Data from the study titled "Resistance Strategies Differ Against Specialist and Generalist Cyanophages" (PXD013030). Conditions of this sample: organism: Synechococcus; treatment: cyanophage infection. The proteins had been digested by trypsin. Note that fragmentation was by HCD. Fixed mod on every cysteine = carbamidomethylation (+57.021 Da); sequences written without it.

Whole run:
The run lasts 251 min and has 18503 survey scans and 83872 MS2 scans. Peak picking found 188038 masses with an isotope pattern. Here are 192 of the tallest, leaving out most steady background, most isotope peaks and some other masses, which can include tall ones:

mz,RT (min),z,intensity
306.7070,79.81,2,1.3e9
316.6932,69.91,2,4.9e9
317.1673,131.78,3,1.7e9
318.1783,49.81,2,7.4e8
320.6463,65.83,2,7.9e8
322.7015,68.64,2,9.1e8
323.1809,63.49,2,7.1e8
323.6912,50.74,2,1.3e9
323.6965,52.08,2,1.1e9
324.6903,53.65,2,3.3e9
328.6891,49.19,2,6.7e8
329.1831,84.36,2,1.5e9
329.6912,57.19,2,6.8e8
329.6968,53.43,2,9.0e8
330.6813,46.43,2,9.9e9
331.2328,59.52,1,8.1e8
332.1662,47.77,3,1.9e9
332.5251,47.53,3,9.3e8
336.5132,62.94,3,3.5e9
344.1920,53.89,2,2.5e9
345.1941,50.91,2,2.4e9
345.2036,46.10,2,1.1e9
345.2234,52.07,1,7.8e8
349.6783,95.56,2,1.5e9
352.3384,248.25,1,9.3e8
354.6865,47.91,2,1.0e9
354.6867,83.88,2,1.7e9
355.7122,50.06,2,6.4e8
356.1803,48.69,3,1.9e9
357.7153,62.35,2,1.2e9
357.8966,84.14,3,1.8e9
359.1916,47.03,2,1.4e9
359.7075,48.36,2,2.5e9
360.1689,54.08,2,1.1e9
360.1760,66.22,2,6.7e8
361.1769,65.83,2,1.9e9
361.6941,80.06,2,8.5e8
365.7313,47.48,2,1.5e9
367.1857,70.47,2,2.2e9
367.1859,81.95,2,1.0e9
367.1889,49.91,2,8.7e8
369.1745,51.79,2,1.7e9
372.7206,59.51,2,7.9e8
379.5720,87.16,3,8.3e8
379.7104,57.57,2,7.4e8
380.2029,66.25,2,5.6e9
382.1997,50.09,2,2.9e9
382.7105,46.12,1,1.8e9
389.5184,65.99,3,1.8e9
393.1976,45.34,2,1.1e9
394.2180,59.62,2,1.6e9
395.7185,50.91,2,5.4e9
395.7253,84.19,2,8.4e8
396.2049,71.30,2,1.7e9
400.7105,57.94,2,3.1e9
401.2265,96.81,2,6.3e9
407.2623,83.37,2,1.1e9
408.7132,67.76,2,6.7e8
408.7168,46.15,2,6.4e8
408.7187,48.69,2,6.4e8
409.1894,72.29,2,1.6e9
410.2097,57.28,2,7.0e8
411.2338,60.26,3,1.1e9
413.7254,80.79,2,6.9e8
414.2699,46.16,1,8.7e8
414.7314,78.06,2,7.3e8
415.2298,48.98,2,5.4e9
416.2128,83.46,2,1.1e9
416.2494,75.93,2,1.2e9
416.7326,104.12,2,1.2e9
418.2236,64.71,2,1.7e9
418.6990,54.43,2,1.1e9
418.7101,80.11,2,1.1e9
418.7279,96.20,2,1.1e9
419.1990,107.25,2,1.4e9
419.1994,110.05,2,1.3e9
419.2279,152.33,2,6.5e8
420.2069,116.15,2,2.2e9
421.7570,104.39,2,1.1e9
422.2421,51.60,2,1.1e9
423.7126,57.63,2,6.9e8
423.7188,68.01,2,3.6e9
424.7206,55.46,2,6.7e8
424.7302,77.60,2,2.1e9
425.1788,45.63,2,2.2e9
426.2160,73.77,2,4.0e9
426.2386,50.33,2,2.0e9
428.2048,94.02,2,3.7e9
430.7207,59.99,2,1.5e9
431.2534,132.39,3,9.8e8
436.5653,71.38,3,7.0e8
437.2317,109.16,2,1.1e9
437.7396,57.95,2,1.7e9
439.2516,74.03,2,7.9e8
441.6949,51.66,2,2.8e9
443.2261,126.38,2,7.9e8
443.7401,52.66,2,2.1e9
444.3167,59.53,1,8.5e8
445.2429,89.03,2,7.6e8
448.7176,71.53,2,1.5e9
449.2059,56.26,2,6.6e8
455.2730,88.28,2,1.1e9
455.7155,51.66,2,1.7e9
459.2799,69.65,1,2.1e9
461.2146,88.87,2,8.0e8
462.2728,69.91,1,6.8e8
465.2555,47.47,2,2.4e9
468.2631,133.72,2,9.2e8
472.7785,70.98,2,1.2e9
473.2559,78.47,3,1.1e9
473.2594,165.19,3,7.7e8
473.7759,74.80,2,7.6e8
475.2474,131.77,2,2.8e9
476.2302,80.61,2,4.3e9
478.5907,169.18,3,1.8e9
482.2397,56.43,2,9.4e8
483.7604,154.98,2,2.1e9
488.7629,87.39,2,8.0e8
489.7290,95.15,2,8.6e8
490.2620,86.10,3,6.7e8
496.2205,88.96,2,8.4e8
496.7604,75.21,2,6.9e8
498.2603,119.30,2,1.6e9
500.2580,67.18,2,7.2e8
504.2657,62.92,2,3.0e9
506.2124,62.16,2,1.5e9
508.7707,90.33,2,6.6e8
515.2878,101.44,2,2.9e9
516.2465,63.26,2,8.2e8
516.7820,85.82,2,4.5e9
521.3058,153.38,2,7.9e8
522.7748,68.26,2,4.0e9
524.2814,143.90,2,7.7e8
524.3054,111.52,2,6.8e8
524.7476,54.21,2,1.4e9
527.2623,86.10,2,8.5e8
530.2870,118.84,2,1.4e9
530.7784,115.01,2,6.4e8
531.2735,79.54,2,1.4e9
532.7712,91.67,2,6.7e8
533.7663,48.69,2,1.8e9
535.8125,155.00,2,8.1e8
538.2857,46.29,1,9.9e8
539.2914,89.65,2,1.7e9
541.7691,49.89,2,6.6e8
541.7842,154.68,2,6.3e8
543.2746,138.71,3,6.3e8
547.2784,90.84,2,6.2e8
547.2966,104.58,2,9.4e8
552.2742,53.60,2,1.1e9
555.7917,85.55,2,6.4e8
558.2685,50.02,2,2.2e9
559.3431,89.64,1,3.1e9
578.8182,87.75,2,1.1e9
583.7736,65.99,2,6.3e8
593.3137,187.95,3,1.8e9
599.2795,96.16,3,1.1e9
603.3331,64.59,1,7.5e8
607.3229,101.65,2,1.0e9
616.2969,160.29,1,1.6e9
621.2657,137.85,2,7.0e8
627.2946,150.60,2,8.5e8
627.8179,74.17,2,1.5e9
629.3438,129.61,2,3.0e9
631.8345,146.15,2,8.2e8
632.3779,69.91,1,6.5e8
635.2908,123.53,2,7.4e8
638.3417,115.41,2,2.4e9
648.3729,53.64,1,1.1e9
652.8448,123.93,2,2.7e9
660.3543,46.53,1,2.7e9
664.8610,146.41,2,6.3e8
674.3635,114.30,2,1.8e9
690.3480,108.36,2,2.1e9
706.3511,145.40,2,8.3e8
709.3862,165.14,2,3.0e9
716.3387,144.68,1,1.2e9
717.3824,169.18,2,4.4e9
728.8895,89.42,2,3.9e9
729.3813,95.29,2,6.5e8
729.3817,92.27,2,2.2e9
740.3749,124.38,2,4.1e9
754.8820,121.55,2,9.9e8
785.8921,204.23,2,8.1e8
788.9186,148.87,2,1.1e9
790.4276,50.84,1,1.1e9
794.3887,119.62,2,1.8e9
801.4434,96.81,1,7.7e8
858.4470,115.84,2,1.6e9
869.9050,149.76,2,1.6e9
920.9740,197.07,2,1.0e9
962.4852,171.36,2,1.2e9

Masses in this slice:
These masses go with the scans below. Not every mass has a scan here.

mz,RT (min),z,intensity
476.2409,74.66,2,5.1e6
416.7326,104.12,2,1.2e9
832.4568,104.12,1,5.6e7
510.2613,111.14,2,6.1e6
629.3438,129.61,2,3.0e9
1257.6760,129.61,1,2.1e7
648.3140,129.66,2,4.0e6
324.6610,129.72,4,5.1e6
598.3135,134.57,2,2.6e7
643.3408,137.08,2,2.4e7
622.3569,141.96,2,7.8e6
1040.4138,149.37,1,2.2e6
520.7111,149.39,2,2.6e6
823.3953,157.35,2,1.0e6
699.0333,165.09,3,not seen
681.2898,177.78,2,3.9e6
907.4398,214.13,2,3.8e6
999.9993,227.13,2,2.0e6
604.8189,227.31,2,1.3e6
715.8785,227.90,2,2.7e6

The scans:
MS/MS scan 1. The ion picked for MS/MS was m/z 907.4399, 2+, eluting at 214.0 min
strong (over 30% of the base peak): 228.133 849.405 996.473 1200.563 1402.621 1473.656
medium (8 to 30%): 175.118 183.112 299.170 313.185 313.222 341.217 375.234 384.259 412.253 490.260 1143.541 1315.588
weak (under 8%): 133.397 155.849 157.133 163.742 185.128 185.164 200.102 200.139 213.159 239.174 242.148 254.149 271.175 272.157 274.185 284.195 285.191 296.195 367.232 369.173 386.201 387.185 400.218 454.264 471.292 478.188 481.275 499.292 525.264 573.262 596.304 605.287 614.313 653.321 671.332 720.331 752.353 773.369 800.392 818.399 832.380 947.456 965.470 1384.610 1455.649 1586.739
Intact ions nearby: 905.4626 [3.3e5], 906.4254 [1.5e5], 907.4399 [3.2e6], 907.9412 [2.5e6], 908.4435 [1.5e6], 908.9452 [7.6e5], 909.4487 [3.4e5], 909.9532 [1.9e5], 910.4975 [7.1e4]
Match: GAVLASDGFFPFDDTVR
Match confidence: 0.99
Alternative assignments: none
Peaks accounted for:
  157.13 LA-CO internal
  175.12 y1
  185.13 LA internal
  185.16 VL-CO internal
  200.14 a3
  213.16 VL internal
  228.13 b3
  254.15 LAS-H2O internal
  272.16 LAS internal
  274.19 y2
  284.20 AVL internal
  313.22 a4
  341.22 b4
  375.23 y3
  384.26 a5
  387.19 LASD internal
  412.25 b5
  481.28 b6-H2O
  490.26 y4
  596.30 b7-H2O
  605.29 y5
  614.31 b7
  653.32 b8-H2O
  671.33 b8
  752.35 y6
  800.39 b9-H2O
  818.40 b9
  832.38 y7-NH3
  849.41 y7
  947.46 b10-H2O
  965.47 b10
  996.47 y8
  1143.54 y9
  1200.56 y10
  1315.59 y11
  1384.61 y12-H2O
  1402.62 y12
  1455.65 y13-H2O
  1473.66 y13
  1586.74 y14

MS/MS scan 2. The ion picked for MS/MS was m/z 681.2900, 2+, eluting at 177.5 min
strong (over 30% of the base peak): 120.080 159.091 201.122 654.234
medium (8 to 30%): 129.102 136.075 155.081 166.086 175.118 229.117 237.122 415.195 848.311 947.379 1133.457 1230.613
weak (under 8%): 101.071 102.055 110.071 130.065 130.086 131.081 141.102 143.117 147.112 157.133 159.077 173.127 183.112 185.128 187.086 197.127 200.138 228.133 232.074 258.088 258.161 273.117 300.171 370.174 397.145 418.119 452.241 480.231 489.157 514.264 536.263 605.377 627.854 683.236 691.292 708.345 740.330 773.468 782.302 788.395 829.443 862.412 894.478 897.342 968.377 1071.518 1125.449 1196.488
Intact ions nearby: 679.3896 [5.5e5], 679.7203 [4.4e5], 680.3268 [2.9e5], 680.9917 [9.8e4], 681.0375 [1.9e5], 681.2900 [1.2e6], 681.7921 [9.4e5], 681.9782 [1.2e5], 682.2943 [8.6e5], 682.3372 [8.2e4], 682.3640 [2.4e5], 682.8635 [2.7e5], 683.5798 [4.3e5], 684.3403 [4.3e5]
Match: DLWVGHPCCAF
Match confidence: 0.99
Alternative assignments: none
Peaks accounted for:
  110.07 H immonium
  120.08 F immonium
  159.09 W immonium
  166.09 y1
  201.12 a2
  229.12 b2
  232.07 CA internal
  237.12 y2
  258.09 PC internal
  300.17 LW internal
  415.20 b3
  418.12 PCC internal
  480.23 WVGH internal
  489.16 PCCA internal
  514.26 b4
  654.23 y5
  708.35 b6
  848.31 y7
  947.38 y8
  1125.45 b9
  1133.46 y9
  1196.49 b10

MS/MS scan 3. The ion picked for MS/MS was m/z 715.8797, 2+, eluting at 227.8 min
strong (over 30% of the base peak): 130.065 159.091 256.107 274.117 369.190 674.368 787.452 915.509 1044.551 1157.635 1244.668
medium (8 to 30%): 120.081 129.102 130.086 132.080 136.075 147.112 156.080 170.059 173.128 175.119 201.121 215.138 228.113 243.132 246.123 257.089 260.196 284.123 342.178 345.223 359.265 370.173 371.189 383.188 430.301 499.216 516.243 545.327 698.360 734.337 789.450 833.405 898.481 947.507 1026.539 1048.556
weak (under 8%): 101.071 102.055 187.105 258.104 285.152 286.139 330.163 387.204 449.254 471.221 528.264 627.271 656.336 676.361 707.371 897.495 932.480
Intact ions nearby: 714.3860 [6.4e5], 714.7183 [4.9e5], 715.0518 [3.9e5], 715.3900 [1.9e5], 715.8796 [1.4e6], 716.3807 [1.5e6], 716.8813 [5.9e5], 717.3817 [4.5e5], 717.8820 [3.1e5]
Match: WSLEQLEDAVIK
Match confidence: 0.99
Alternative assignments: none
Peaks accounted for:
  101.07 Q immonium
  102.06 E immonium
  129.10 y1-H2O
  130.09 y1-NH3
  147.11 y1
  159.09 W immonium
  173.13 SL-CO internal
  201.12 SL internal
  215.14 LE-CO internal
  243.13 LE internal
  246.12 a2
  256.11 b2-H2O
  260.20 y2
  274.12 b2
  286.14 DAV internal
  330.16 SLE internal
  359.27 y3
  369.19 b3-H2O
  371.19 LEQ internal
  387.20 b3
  430.30 y4
  449.25 y8-H2O²⁺
  516.24 b4
  545.33 y5
  627.27 b5-NH3
  674.37 y6
  787.45 y7
  897.50 y8-H2O
  898.48 y8-NH3
  915.51 y8
  1026.54 y9-H2O
  1044.55 y9
  1157.64 y10
  1244.67 y11

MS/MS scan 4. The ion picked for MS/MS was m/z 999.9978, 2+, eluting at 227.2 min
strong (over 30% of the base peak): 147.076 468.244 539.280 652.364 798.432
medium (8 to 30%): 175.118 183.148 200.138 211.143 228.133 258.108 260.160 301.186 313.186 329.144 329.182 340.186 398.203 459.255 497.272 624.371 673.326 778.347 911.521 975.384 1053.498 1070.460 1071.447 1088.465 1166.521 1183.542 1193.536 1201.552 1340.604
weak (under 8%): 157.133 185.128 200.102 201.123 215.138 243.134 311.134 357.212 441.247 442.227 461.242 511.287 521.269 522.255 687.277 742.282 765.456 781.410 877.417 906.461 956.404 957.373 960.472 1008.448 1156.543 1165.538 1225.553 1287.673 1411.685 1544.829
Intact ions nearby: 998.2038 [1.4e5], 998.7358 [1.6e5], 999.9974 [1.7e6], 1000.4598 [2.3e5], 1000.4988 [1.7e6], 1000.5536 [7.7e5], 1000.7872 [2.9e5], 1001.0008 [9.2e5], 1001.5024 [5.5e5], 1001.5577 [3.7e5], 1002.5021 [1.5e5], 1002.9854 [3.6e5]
Match: NLTSVDDDDLLPLEQAIQ
Match confidence: 0.99
Alternative assignments: none
Peaks accounted for:
  147.08 y1
  157.13 AI-CO internal
  183.15 LP-CO internal
  185.13 AI internal
  200.10 QA internal
  200.14 a2
  211.14 LP internal
  215.14 LT internal
  228.13 b2
  243.13 y2-NH3
  258.11 EQ internal
  260.16 y2
  301.19 a3
  311.13 EQA-H2O internal
  313.19 y3-H2O
  329.14 EQA internal
  329.18 b3
  340.19 PLE internal
  398.20 b4-H2O
  442.23 y4-NH3
  459.26 y4
  468.24 PLEQ internal
  497.27 b5-H2O
  539.28 PLEQA internal
  652.36 PLEQAI internal
  781.41 y7-NH3
  798.43 y7
  911.52 y8
  957.37 b9-H2O
  975.38 b9
  1070.46 b10-H2O
  1071.45 b10-NH3
  1088.47 b10
  1183.54 b11-H2O
  1201.55 b11
  1411.69 b13

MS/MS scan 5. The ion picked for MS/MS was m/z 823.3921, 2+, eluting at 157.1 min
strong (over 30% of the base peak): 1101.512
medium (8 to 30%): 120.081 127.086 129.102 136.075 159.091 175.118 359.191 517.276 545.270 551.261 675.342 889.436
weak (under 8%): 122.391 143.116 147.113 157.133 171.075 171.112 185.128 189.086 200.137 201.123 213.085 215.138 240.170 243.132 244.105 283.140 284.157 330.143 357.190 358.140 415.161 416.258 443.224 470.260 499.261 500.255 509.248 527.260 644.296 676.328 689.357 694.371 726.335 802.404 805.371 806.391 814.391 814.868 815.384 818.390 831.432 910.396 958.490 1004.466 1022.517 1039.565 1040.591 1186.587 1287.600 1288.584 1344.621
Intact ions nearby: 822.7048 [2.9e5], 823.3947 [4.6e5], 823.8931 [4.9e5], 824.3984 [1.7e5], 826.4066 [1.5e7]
Match: STLGWPDAESADLQR
Match confidence: 0.99
Alternative assignments: none
Peaks accounted for:
  143.12 LG-CO internal
  159.09 W immonium
  171.08 b2-H2O
  171.11 LG internal
  175.12 y1
  189.09 b2
  213.09 PD internal
  215.14 TL internal
  244.11 GW internal
  284.16 b3-H2O
  357.19 LGW internal
  359.19 b4
  416.26 y3
  517.28 a5
  527.26 b5-H2O
  545.27 b5
  551.26 y10²⁺
  644.30 y11²⁺
  689.36 y6
  814.39 precursor-H2O²⁺
  814.87 precursor-NH3²⁺
  818.39 y7
  889.44 y8
  1004.47 y9
  1101.51 y10
  1287.60 y11
  1344.62 y12

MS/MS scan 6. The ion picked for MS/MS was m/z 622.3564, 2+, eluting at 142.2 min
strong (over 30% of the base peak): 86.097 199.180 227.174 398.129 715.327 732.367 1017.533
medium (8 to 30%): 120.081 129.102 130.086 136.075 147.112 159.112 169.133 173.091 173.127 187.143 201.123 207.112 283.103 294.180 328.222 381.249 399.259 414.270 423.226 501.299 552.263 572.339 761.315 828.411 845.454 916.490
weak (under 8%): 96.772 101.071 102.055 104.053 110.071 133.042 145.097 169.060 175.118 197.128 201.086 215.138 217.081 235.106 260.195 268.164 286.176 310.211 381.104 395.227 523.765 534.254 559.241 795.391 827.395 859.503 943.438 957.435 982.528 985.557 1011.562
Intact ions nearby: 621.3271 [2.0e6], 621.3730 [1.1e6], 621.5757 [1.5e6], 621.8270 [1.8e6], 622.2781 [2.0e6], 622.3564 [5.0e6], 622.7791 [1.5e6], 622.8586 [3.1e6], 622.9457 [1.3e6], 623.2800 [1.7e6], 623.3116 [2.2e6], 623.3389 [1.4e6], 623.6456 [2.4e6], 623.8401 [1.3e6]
Match: LITALCASPGLK
Match confidence: 0.99
Alternative assignments: none
Peaks accounted for:
  86.10 L/I immonium
  129.10 y1-H2O
  130.09 y1-NH3
  133.04 C(cam) immonium
  145.10 TA-CO internal
  147.11 y1
  173.09 TA internal
  187.14 IT-CO internal
  197.13 IT-H2O internal
  199.18 a2
  215.14 IT internal
  227.17 b2
  260.20 y2
  268.16 PGL internal
  286.18 ITA internal
  310.21 b3-H2O
  328.22 b3
  381.25 b4-H2O
  399.26 b4
  414.27 y4
  423.23 y8²⁺
  501.30 y5
  572.34 y6
  732.37 y7
  845.45 y8
  916.49 y9
  1017.53 y10
Looks chimeric with: EGNDLYEEFK, 2+, precursor 622.28. Ions: y2 294.18, y4 552.26, y5 715.33, y6 828.41, y7 943.44

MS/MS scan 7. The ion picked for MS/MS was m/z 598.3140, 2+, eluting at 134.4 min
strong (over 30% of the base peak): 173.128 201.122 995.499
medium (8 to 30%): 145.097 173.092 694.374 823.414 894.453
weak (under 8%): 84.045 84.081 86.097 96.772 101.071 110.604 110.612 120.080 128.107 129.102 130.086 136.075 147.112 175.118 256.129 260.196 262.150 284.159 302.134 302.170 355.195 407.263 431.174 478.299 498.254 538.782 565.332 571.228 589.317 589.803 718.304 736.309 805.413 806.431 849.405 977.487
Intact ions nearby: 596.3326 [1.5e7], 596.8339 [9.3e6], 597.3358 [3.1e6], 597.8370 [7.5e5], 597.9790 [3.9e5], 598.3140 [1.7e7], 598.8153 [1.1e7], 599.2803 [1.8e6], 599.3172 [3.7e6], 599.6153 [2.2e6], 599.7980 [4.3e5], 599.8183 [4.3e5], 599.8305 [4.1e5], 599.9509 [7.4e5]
Match: TVTAEESAFLK
Match confidence: 0.99
Alternative assignments: none
Peaks accounted for:
  84.05 E-H2O immonium
  84.08 K-NH3 immonium
  86.10 L/I immonium
  120.08 F immonium
  129.10 y1-H2O
  130.09 y1-NH3
  145.10 TA-CO internal
  147.11 y1
  173.09 TA internal
  173.13 a2
  201.12 b2
  260.20 y2
  284.16 b3-H2O
  302.13 TAE internal
  302.17 b3
  355.20 b4-H2O
  407.26 y3
  431.17 TAEE internal
  478.30 y4
  498.25 y9²⁺
  538.78 y10-H2O²⁺
  565.33 y5
  589.80 precursor-NH3²⁺
  694.37 y6
  805.41 y7-H2O
  823.41 y7
  894.45 y8
  977.49 y9-H2O
  995.50 y9

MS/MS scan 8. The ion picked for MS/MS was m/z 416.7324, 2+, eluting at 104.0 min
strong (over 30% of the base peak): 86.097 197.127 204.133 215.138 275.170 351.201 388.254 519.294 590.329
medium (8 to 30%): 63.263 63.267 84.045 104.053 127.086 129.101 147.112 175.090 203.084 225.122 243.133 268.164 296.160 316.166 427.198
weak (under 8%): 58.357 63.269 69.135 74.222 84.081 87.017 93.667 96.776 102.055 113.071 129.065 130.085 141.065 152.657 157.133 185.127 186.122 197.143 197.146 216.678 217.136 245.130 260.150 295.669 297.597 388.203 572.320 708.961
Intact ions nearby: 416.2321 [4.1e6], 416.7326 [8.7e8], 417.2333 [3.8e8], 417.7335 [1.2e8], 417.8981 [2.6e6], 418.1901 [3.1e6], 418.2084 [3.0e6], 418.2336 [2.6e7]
Match: ELAMIAGK
Match confidence: 0.99
Alternative assignments: none
Peaks accounted for:
  84.05 E-H2O immonium
  84.08 K-NH3 immonium
  86.10 L/I immonium
  102.06 a1
  104.05 M immonium
  129.07 AG internal
  129.10 y1-H2O
  130.09 y1-NH3
  147.11 y1
  157.13 LA-CO internal
  175.09 AM-CO internal
  185.13 LA internal
  186.12 y2-H2O
  203.08 AM internal
  204.13 y2
  215.14 a2
  217.14 MI-CO internal
  225.12 b2-H2O
  243.13 b2
  245.13 MI internal
  260.15 y5²⁺
  275.17 y3
  295.67 y6²⁺
  296.16 b3-H2O
  316.17 LAM internal
  388.25 y4
  427.20 b4-H2O
  519.29 y5
  590.33 y6

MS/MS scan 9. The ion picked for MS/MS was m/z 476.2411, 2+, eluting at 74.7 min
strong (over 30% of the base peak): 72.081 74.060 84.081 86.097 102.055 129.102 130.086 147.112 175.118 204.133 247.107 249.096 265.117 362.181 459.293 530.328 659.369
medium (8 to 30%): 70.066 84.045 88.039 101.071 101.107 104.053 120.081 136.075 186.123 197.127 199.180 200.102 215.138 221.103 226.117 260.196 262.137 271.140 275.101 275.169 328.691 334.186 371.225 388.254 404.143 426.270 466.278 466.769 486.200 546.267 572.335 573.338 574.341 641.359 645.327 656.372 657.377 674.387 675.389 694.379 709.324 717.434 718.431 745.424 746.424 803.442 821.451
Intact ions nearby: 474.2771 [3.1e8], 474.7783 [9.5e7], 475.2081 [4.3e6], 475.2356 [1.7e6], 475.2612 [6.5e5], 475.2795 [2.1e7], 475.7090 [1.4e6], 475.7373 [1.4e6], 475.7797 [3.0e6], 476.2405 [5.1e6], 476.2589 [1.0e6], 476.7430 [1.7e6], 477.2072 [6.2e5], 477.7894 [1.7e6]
Match: EYEAAQIK
Match confidence: 0.99
Alternative assignments: none
Peaks accounted for:
  84.05 E-H2O immonium
  84.08 K-NH3 immonium
  86.10 L/I immonium
  101.07 Q immonium
  101.11 K immonium
  102.06 a1
  129.10 y1-H2O
  130.09 y1-NH3
  136.08 Y immonium
  147.11 y1
  260.20 y2
  265.12 a2
  271.14 AAQ internal
  275.10 b2-H2O
  371.23 y3-NH3
  388.25 y3
  404.14 b3-H2O
  459.29 y4
  530.33 y5
  641.36 y6-H2O
  659.37 y6

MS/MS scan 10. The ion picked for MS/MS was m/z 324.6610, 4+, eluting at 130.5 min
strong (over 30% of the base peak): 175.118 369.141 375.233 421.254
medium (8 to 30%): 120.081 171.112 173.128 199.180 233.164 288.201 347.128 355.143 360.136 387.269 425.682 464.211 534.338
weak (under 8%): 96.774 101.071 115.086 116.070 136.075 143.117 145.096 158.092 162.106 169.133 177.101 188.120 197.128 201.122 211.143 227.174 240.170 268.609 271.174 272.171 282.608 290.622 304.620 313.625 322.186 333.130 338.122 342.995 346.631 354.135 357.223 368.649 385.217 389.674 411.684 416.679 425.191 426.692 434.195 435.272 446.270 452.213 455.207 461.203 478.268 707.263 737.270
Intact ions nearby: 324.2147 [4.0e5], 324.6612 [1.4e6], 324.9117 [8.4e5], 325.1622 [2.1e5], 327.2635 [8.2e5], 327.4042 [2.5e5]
Match: TAPVGGSELASLR with a calcium ion in place of two protons (+37.947 Da) (unlocalised)
Match confidence: 0.90
Alternative assignments: none
Peaks accounted for:
  145.10 a2
  158.09 y1-NH3
  175.12 y1
  188.12 y3²⁺
  271.17 y2-NH3
  288.20 y2
  357.22 y3-H2O
  375.23 y3
  426.69 y8-H2O²⁺
  446.27 y4
  455.21 y9-H2O²⁺
  464.21 y9²⁺
  737.27 b8

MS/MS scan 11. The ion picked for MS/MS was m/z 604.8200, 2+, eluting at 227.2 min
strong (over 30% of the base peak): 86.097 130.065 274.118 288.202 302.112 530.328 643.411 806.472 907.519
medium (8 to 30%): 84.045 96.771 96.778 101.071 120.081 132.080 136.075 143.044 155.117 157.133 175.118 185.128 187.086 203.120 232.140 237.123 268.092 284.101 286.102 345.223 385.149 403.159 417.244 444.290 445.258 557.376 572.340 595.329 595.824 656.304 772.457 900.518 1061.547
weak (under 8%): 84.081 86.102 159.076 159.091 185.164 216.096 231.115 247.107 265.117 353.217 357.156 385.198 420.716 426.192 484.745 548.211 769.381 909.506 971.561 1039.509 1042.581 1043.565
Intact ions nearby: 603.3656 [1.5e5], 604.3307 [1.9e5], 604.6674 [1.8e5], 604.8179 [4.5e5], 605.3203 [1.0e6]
Match: DWTYILELR
Match confidence: 0.99
Alternative assignments: none
Peaks accounted for:
  84.05 E-H2O immonium
  86.10 L/I immonium
  136.08 Y immonium
  159.09 W immonium
  175.12 y1
  237.12 TY-CO internal
  247.11 TY-H2O internal
  265.12 TY internal
  274.12 a2
  284.10 b2-H2O
  288.20 y2
  302.11 b2
  385.15 b3-H2O
  403.16 b3
  417.24 y3
  445.26 y7-H2O²⁺
  530.33 y4
  548.21 b4-H2O
  643.41 y5
  806.47 y6
  907.52 y7

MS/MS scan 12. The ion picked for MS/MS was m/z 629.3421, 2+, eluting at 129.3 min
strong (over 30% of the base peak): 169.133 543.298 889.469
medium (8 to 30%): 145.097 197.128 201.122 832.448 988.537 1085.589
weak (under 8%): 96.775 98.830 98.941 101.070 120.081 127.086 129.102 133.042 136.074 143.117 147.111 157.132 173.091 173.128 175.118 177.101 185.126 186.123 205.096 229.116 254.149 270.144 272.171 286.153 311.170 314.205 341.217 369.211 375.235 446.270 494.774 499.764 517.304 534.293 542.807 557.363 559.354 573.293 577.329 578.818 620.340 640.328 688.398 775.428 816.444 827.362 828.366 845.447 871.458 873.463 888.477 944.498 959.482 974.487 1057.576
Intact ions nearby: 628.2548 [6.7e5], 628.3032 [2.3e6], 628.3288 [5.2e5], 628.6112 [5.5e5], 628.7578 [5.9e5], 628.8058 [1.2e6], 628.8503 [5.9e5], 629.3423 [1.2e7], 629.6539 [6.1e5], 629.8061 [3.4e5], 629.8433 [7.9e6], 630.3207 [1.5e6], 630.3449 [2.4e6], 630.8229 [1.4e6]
Relative to scan 10, the neutral mass is about 37.95 Da lighter. Recurring here: scan 10's y1, y3 and y4.
Match: TAPVGGSELASLR
Match confidence: 0.99
Alternative assignments: none
Peaks accounted for:
  145.10 a2
  157.13 LA-CO internal
  169.13 PV-CO internal
  173.09 b2
  173.13 SL-CO internal
  175.12 y1
  185.13 LA internal
  197.13 PV internal
  201.12 SL internal
  254.15 PVG internal
  270.14 b3
  311.17 PVGG internal
  341.22 a4
  369.21 b4
  375.24 y3
  446.27 y4
  494.77 y10²⁺
  534.29 y11-H2O²⁺
  543.30 y11²⁺
  559.35 y5
  578.82 y12²⁺
  620.34 precursor-H2O²⁺
  688.40 y6
  775.43 y7
  832.45 y8
  871.46 y9-H2O
  889.47 y9
  988.54 y10
  1085.59 y11

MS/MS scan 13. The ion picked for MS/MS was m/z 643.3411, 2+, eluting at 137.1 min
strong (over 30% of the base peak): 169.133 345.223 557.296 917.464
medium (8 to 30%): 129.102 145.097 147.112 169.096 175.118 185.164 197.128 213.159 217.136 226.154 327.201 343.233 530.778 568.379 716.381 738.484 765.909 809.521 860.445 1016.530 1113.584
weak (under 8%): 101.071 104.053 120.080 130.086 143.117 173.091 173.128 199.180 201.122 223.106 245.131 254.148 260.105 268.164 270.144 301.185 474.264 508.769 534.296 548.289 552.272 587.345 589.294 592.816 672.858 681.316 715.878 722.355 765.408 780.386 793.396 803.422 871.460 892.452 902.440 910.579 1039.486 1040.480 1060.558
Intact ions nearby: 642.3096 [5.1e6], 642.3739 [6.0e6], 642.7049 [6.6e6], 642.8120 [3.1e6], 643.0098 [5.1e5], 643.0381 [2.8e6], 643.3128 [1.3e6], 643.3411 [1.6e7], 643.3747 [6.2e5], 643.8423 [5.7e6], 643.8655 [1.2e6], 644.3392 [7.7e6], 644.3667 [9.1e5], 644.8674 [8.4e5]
Compared with scan 12, the neutral mass is about 28.00 Da heavier. Recurring here: that scan's b2, b3 and y1. Shifted by that mass: scan 12's y4 to 474.26, y5 to 587.35, y7 to 803.42, y8 to 860.45, y9 to 917.46.
Match: TAPVGGSELAS(+27.99)LR
Match confidence: 0.85
Alternative assignments: none
Peaks accounted for:
  145.10 a2
  173.09 b2
  175.12 y1
  254.15 PVG internal
  268.16 APV internal
  270.14 b3
  474.26 y4
  508.77 y10²⁺
  548.29 y11-H2O²⁺
  552.27 b7-H2O
  557.30 y11²⁺
  587.35 y5
  592.82 y12²⁺
  681.32 b8-H2O
  803.42 y7
  860.45 y8
  917.46 y9
  1016.53 y10
  1113.58 y11

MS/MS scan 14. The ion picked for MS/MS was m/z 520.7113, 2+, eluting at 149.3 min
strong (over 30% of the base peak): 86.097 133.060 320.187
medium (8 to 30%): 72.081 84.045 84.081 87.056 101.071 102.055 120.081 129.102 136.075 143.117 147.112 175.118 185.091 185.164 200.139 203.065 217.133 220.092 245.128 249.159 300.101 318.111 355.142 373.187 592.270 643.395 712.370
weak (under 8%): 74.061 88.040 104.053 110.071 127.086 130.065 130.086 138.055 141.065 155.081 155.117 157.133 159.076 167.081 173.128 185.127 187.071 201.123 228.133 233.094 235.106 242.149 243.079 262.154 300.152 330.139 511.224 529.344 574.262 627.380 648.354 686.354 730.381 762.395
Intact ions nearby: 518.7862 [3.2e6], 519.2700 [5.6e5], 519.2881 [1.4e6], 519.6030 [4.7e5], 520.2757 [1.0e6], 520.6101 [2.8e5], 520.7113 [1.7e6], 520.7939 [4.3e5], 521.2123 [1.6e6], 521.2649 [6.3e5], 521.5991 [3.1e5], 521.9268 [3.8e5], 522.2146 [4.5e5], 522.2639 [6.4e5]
Match: EMGMPFQSN
Match confidence: 0.95
Alternative assignments: none
Peaks accounted for:
  84.05 E-H2O immonium
  87.06 N immonium
  101.07 Q immonium
  102.06 a1
  104.05 M immonium
  120.08 F immonium
  133.06 y1
  203.07 y2-NH3
  220.09 y2
  233.09 a2
  243.08 b2-H2O
  300.10 b3-H2O
  318.11 b3
  330.14 y3-H2O
  373.19 PFQ internal
  574.26 y5-H2O
  592.27 y5

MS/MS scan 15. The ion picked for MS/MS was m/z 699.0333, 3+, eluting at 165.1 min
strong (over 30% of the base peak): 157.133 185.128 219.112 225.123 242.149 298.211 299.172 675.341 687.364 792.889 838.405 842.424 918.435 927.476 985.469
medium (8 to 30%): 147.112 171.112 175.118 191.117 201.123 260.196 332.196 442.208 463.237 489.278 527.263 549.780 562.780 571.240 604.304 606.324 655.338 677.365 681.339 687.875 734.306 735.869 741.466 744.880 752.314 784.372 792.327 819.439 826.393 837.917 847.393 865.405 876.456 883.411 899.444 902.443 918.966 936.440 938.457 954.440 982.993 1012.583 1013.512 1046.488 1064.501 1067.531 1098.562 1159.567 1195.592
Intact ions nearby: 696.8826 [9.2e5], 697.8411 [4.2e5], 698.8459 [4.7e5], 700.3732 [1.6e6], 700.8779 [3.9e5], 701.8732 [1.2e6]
Match: LQGLVNTDQLHSQWSQLK
Match confidence: 0.99
Alternative assignments: none
Peaks accounted for:
  147.11 y1
  225.12 b2-NH3
  242.15 b2
  260.20 y2
  299.17 b3
  735.87 y12²⁺
  784.37 y13-NH3²⁺
  792.89 y13²⁺
  842.42 y14²⁺
  876.46 y7
  918.97 y16-NH3²⁺
  927.48 y16²⁺
  982.99 y17-NH3²⁺
  1013.51 y8

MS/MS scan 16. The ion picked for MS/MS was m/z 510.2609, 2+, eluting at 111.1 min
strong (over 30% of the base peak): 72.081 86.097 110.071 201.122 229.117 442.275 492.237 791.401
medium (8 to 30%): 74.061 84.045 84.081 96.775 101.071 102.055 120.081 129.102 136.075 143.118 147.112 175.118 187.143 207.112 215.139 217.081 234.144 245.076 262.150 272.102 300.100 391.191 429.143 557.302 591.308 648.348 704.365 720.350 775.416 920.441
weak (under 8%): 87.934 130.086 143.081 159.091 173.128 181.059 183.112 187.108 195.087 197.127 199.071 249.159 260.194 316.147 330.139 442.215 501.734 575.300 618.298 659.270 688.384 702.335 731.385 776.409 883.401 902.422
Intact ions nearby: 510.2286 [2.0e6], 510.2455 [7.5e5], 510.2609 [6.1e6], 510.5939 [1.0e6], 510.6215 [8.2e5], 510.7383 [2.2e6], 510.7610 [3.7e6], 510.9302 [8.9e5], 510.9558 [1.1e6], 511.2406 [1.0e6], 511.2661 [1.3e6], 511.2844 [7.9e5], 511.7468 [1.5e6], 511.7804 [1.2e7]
Match: VESFDPVAR
Match confidence: 0.99
Alternative assignments: none
Peaks accounted for:
  72.08 V immonium
  84.05 E-H2O immonium
  102.06 E immonium
  120.08 F immonium
  175.12 y1
  197.13 PV internal
  199.07 ES-H2O internal
  201.12 a2
  217.08 ES internal
  229.12 b2
  316.15 b3
  442.28 y4
  557.30 y5
  704.37 y6
  791.40 y7
  920.44 y8

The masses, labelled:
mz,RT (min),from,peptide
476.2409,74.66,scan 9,EYEAAQIK
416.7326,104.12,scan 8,ELAMIAGK
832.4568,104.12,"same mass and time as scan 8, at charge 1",ELAMIAGK
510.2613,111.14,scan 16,VESFDPVAR
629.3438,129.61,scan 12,TAPVGGSELASLR
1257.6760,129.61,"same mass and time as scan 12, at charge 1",TAPVGGSELASLR
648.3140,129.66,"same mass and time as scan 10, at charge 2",TAPVGGSELASLR with a calcium ion in place of two protons (+37.947 Da) (unlocalised)
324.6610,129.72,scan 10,TAPVGGSELASLR with a calcium ion in place of two protons (+37.947 Da) (unlocalised)
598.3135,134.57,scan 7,TVTAEESAFLK
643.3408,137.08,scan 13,TAPVGGSELAS(+27.99)LR
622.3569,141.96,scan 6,LITALCASPGLK
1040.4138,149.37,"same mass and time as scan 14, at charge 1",EMGMPFQSN
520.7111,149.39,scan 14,EMGMPFQSN
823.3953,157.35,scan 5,STLGWPDAESADLQR
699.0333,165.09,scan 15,LQGLVNTDQLHSQWSQLK
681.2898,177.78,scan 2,DLWVGHPCCAF
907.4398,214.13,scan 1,GAVLASDGFFPFDDTVR
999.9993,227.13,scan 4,NLTSVDDDDLLPLEQAIQ
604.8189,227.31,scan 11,DWTYILELR
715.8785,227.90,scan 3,WSLEQLEDAVIK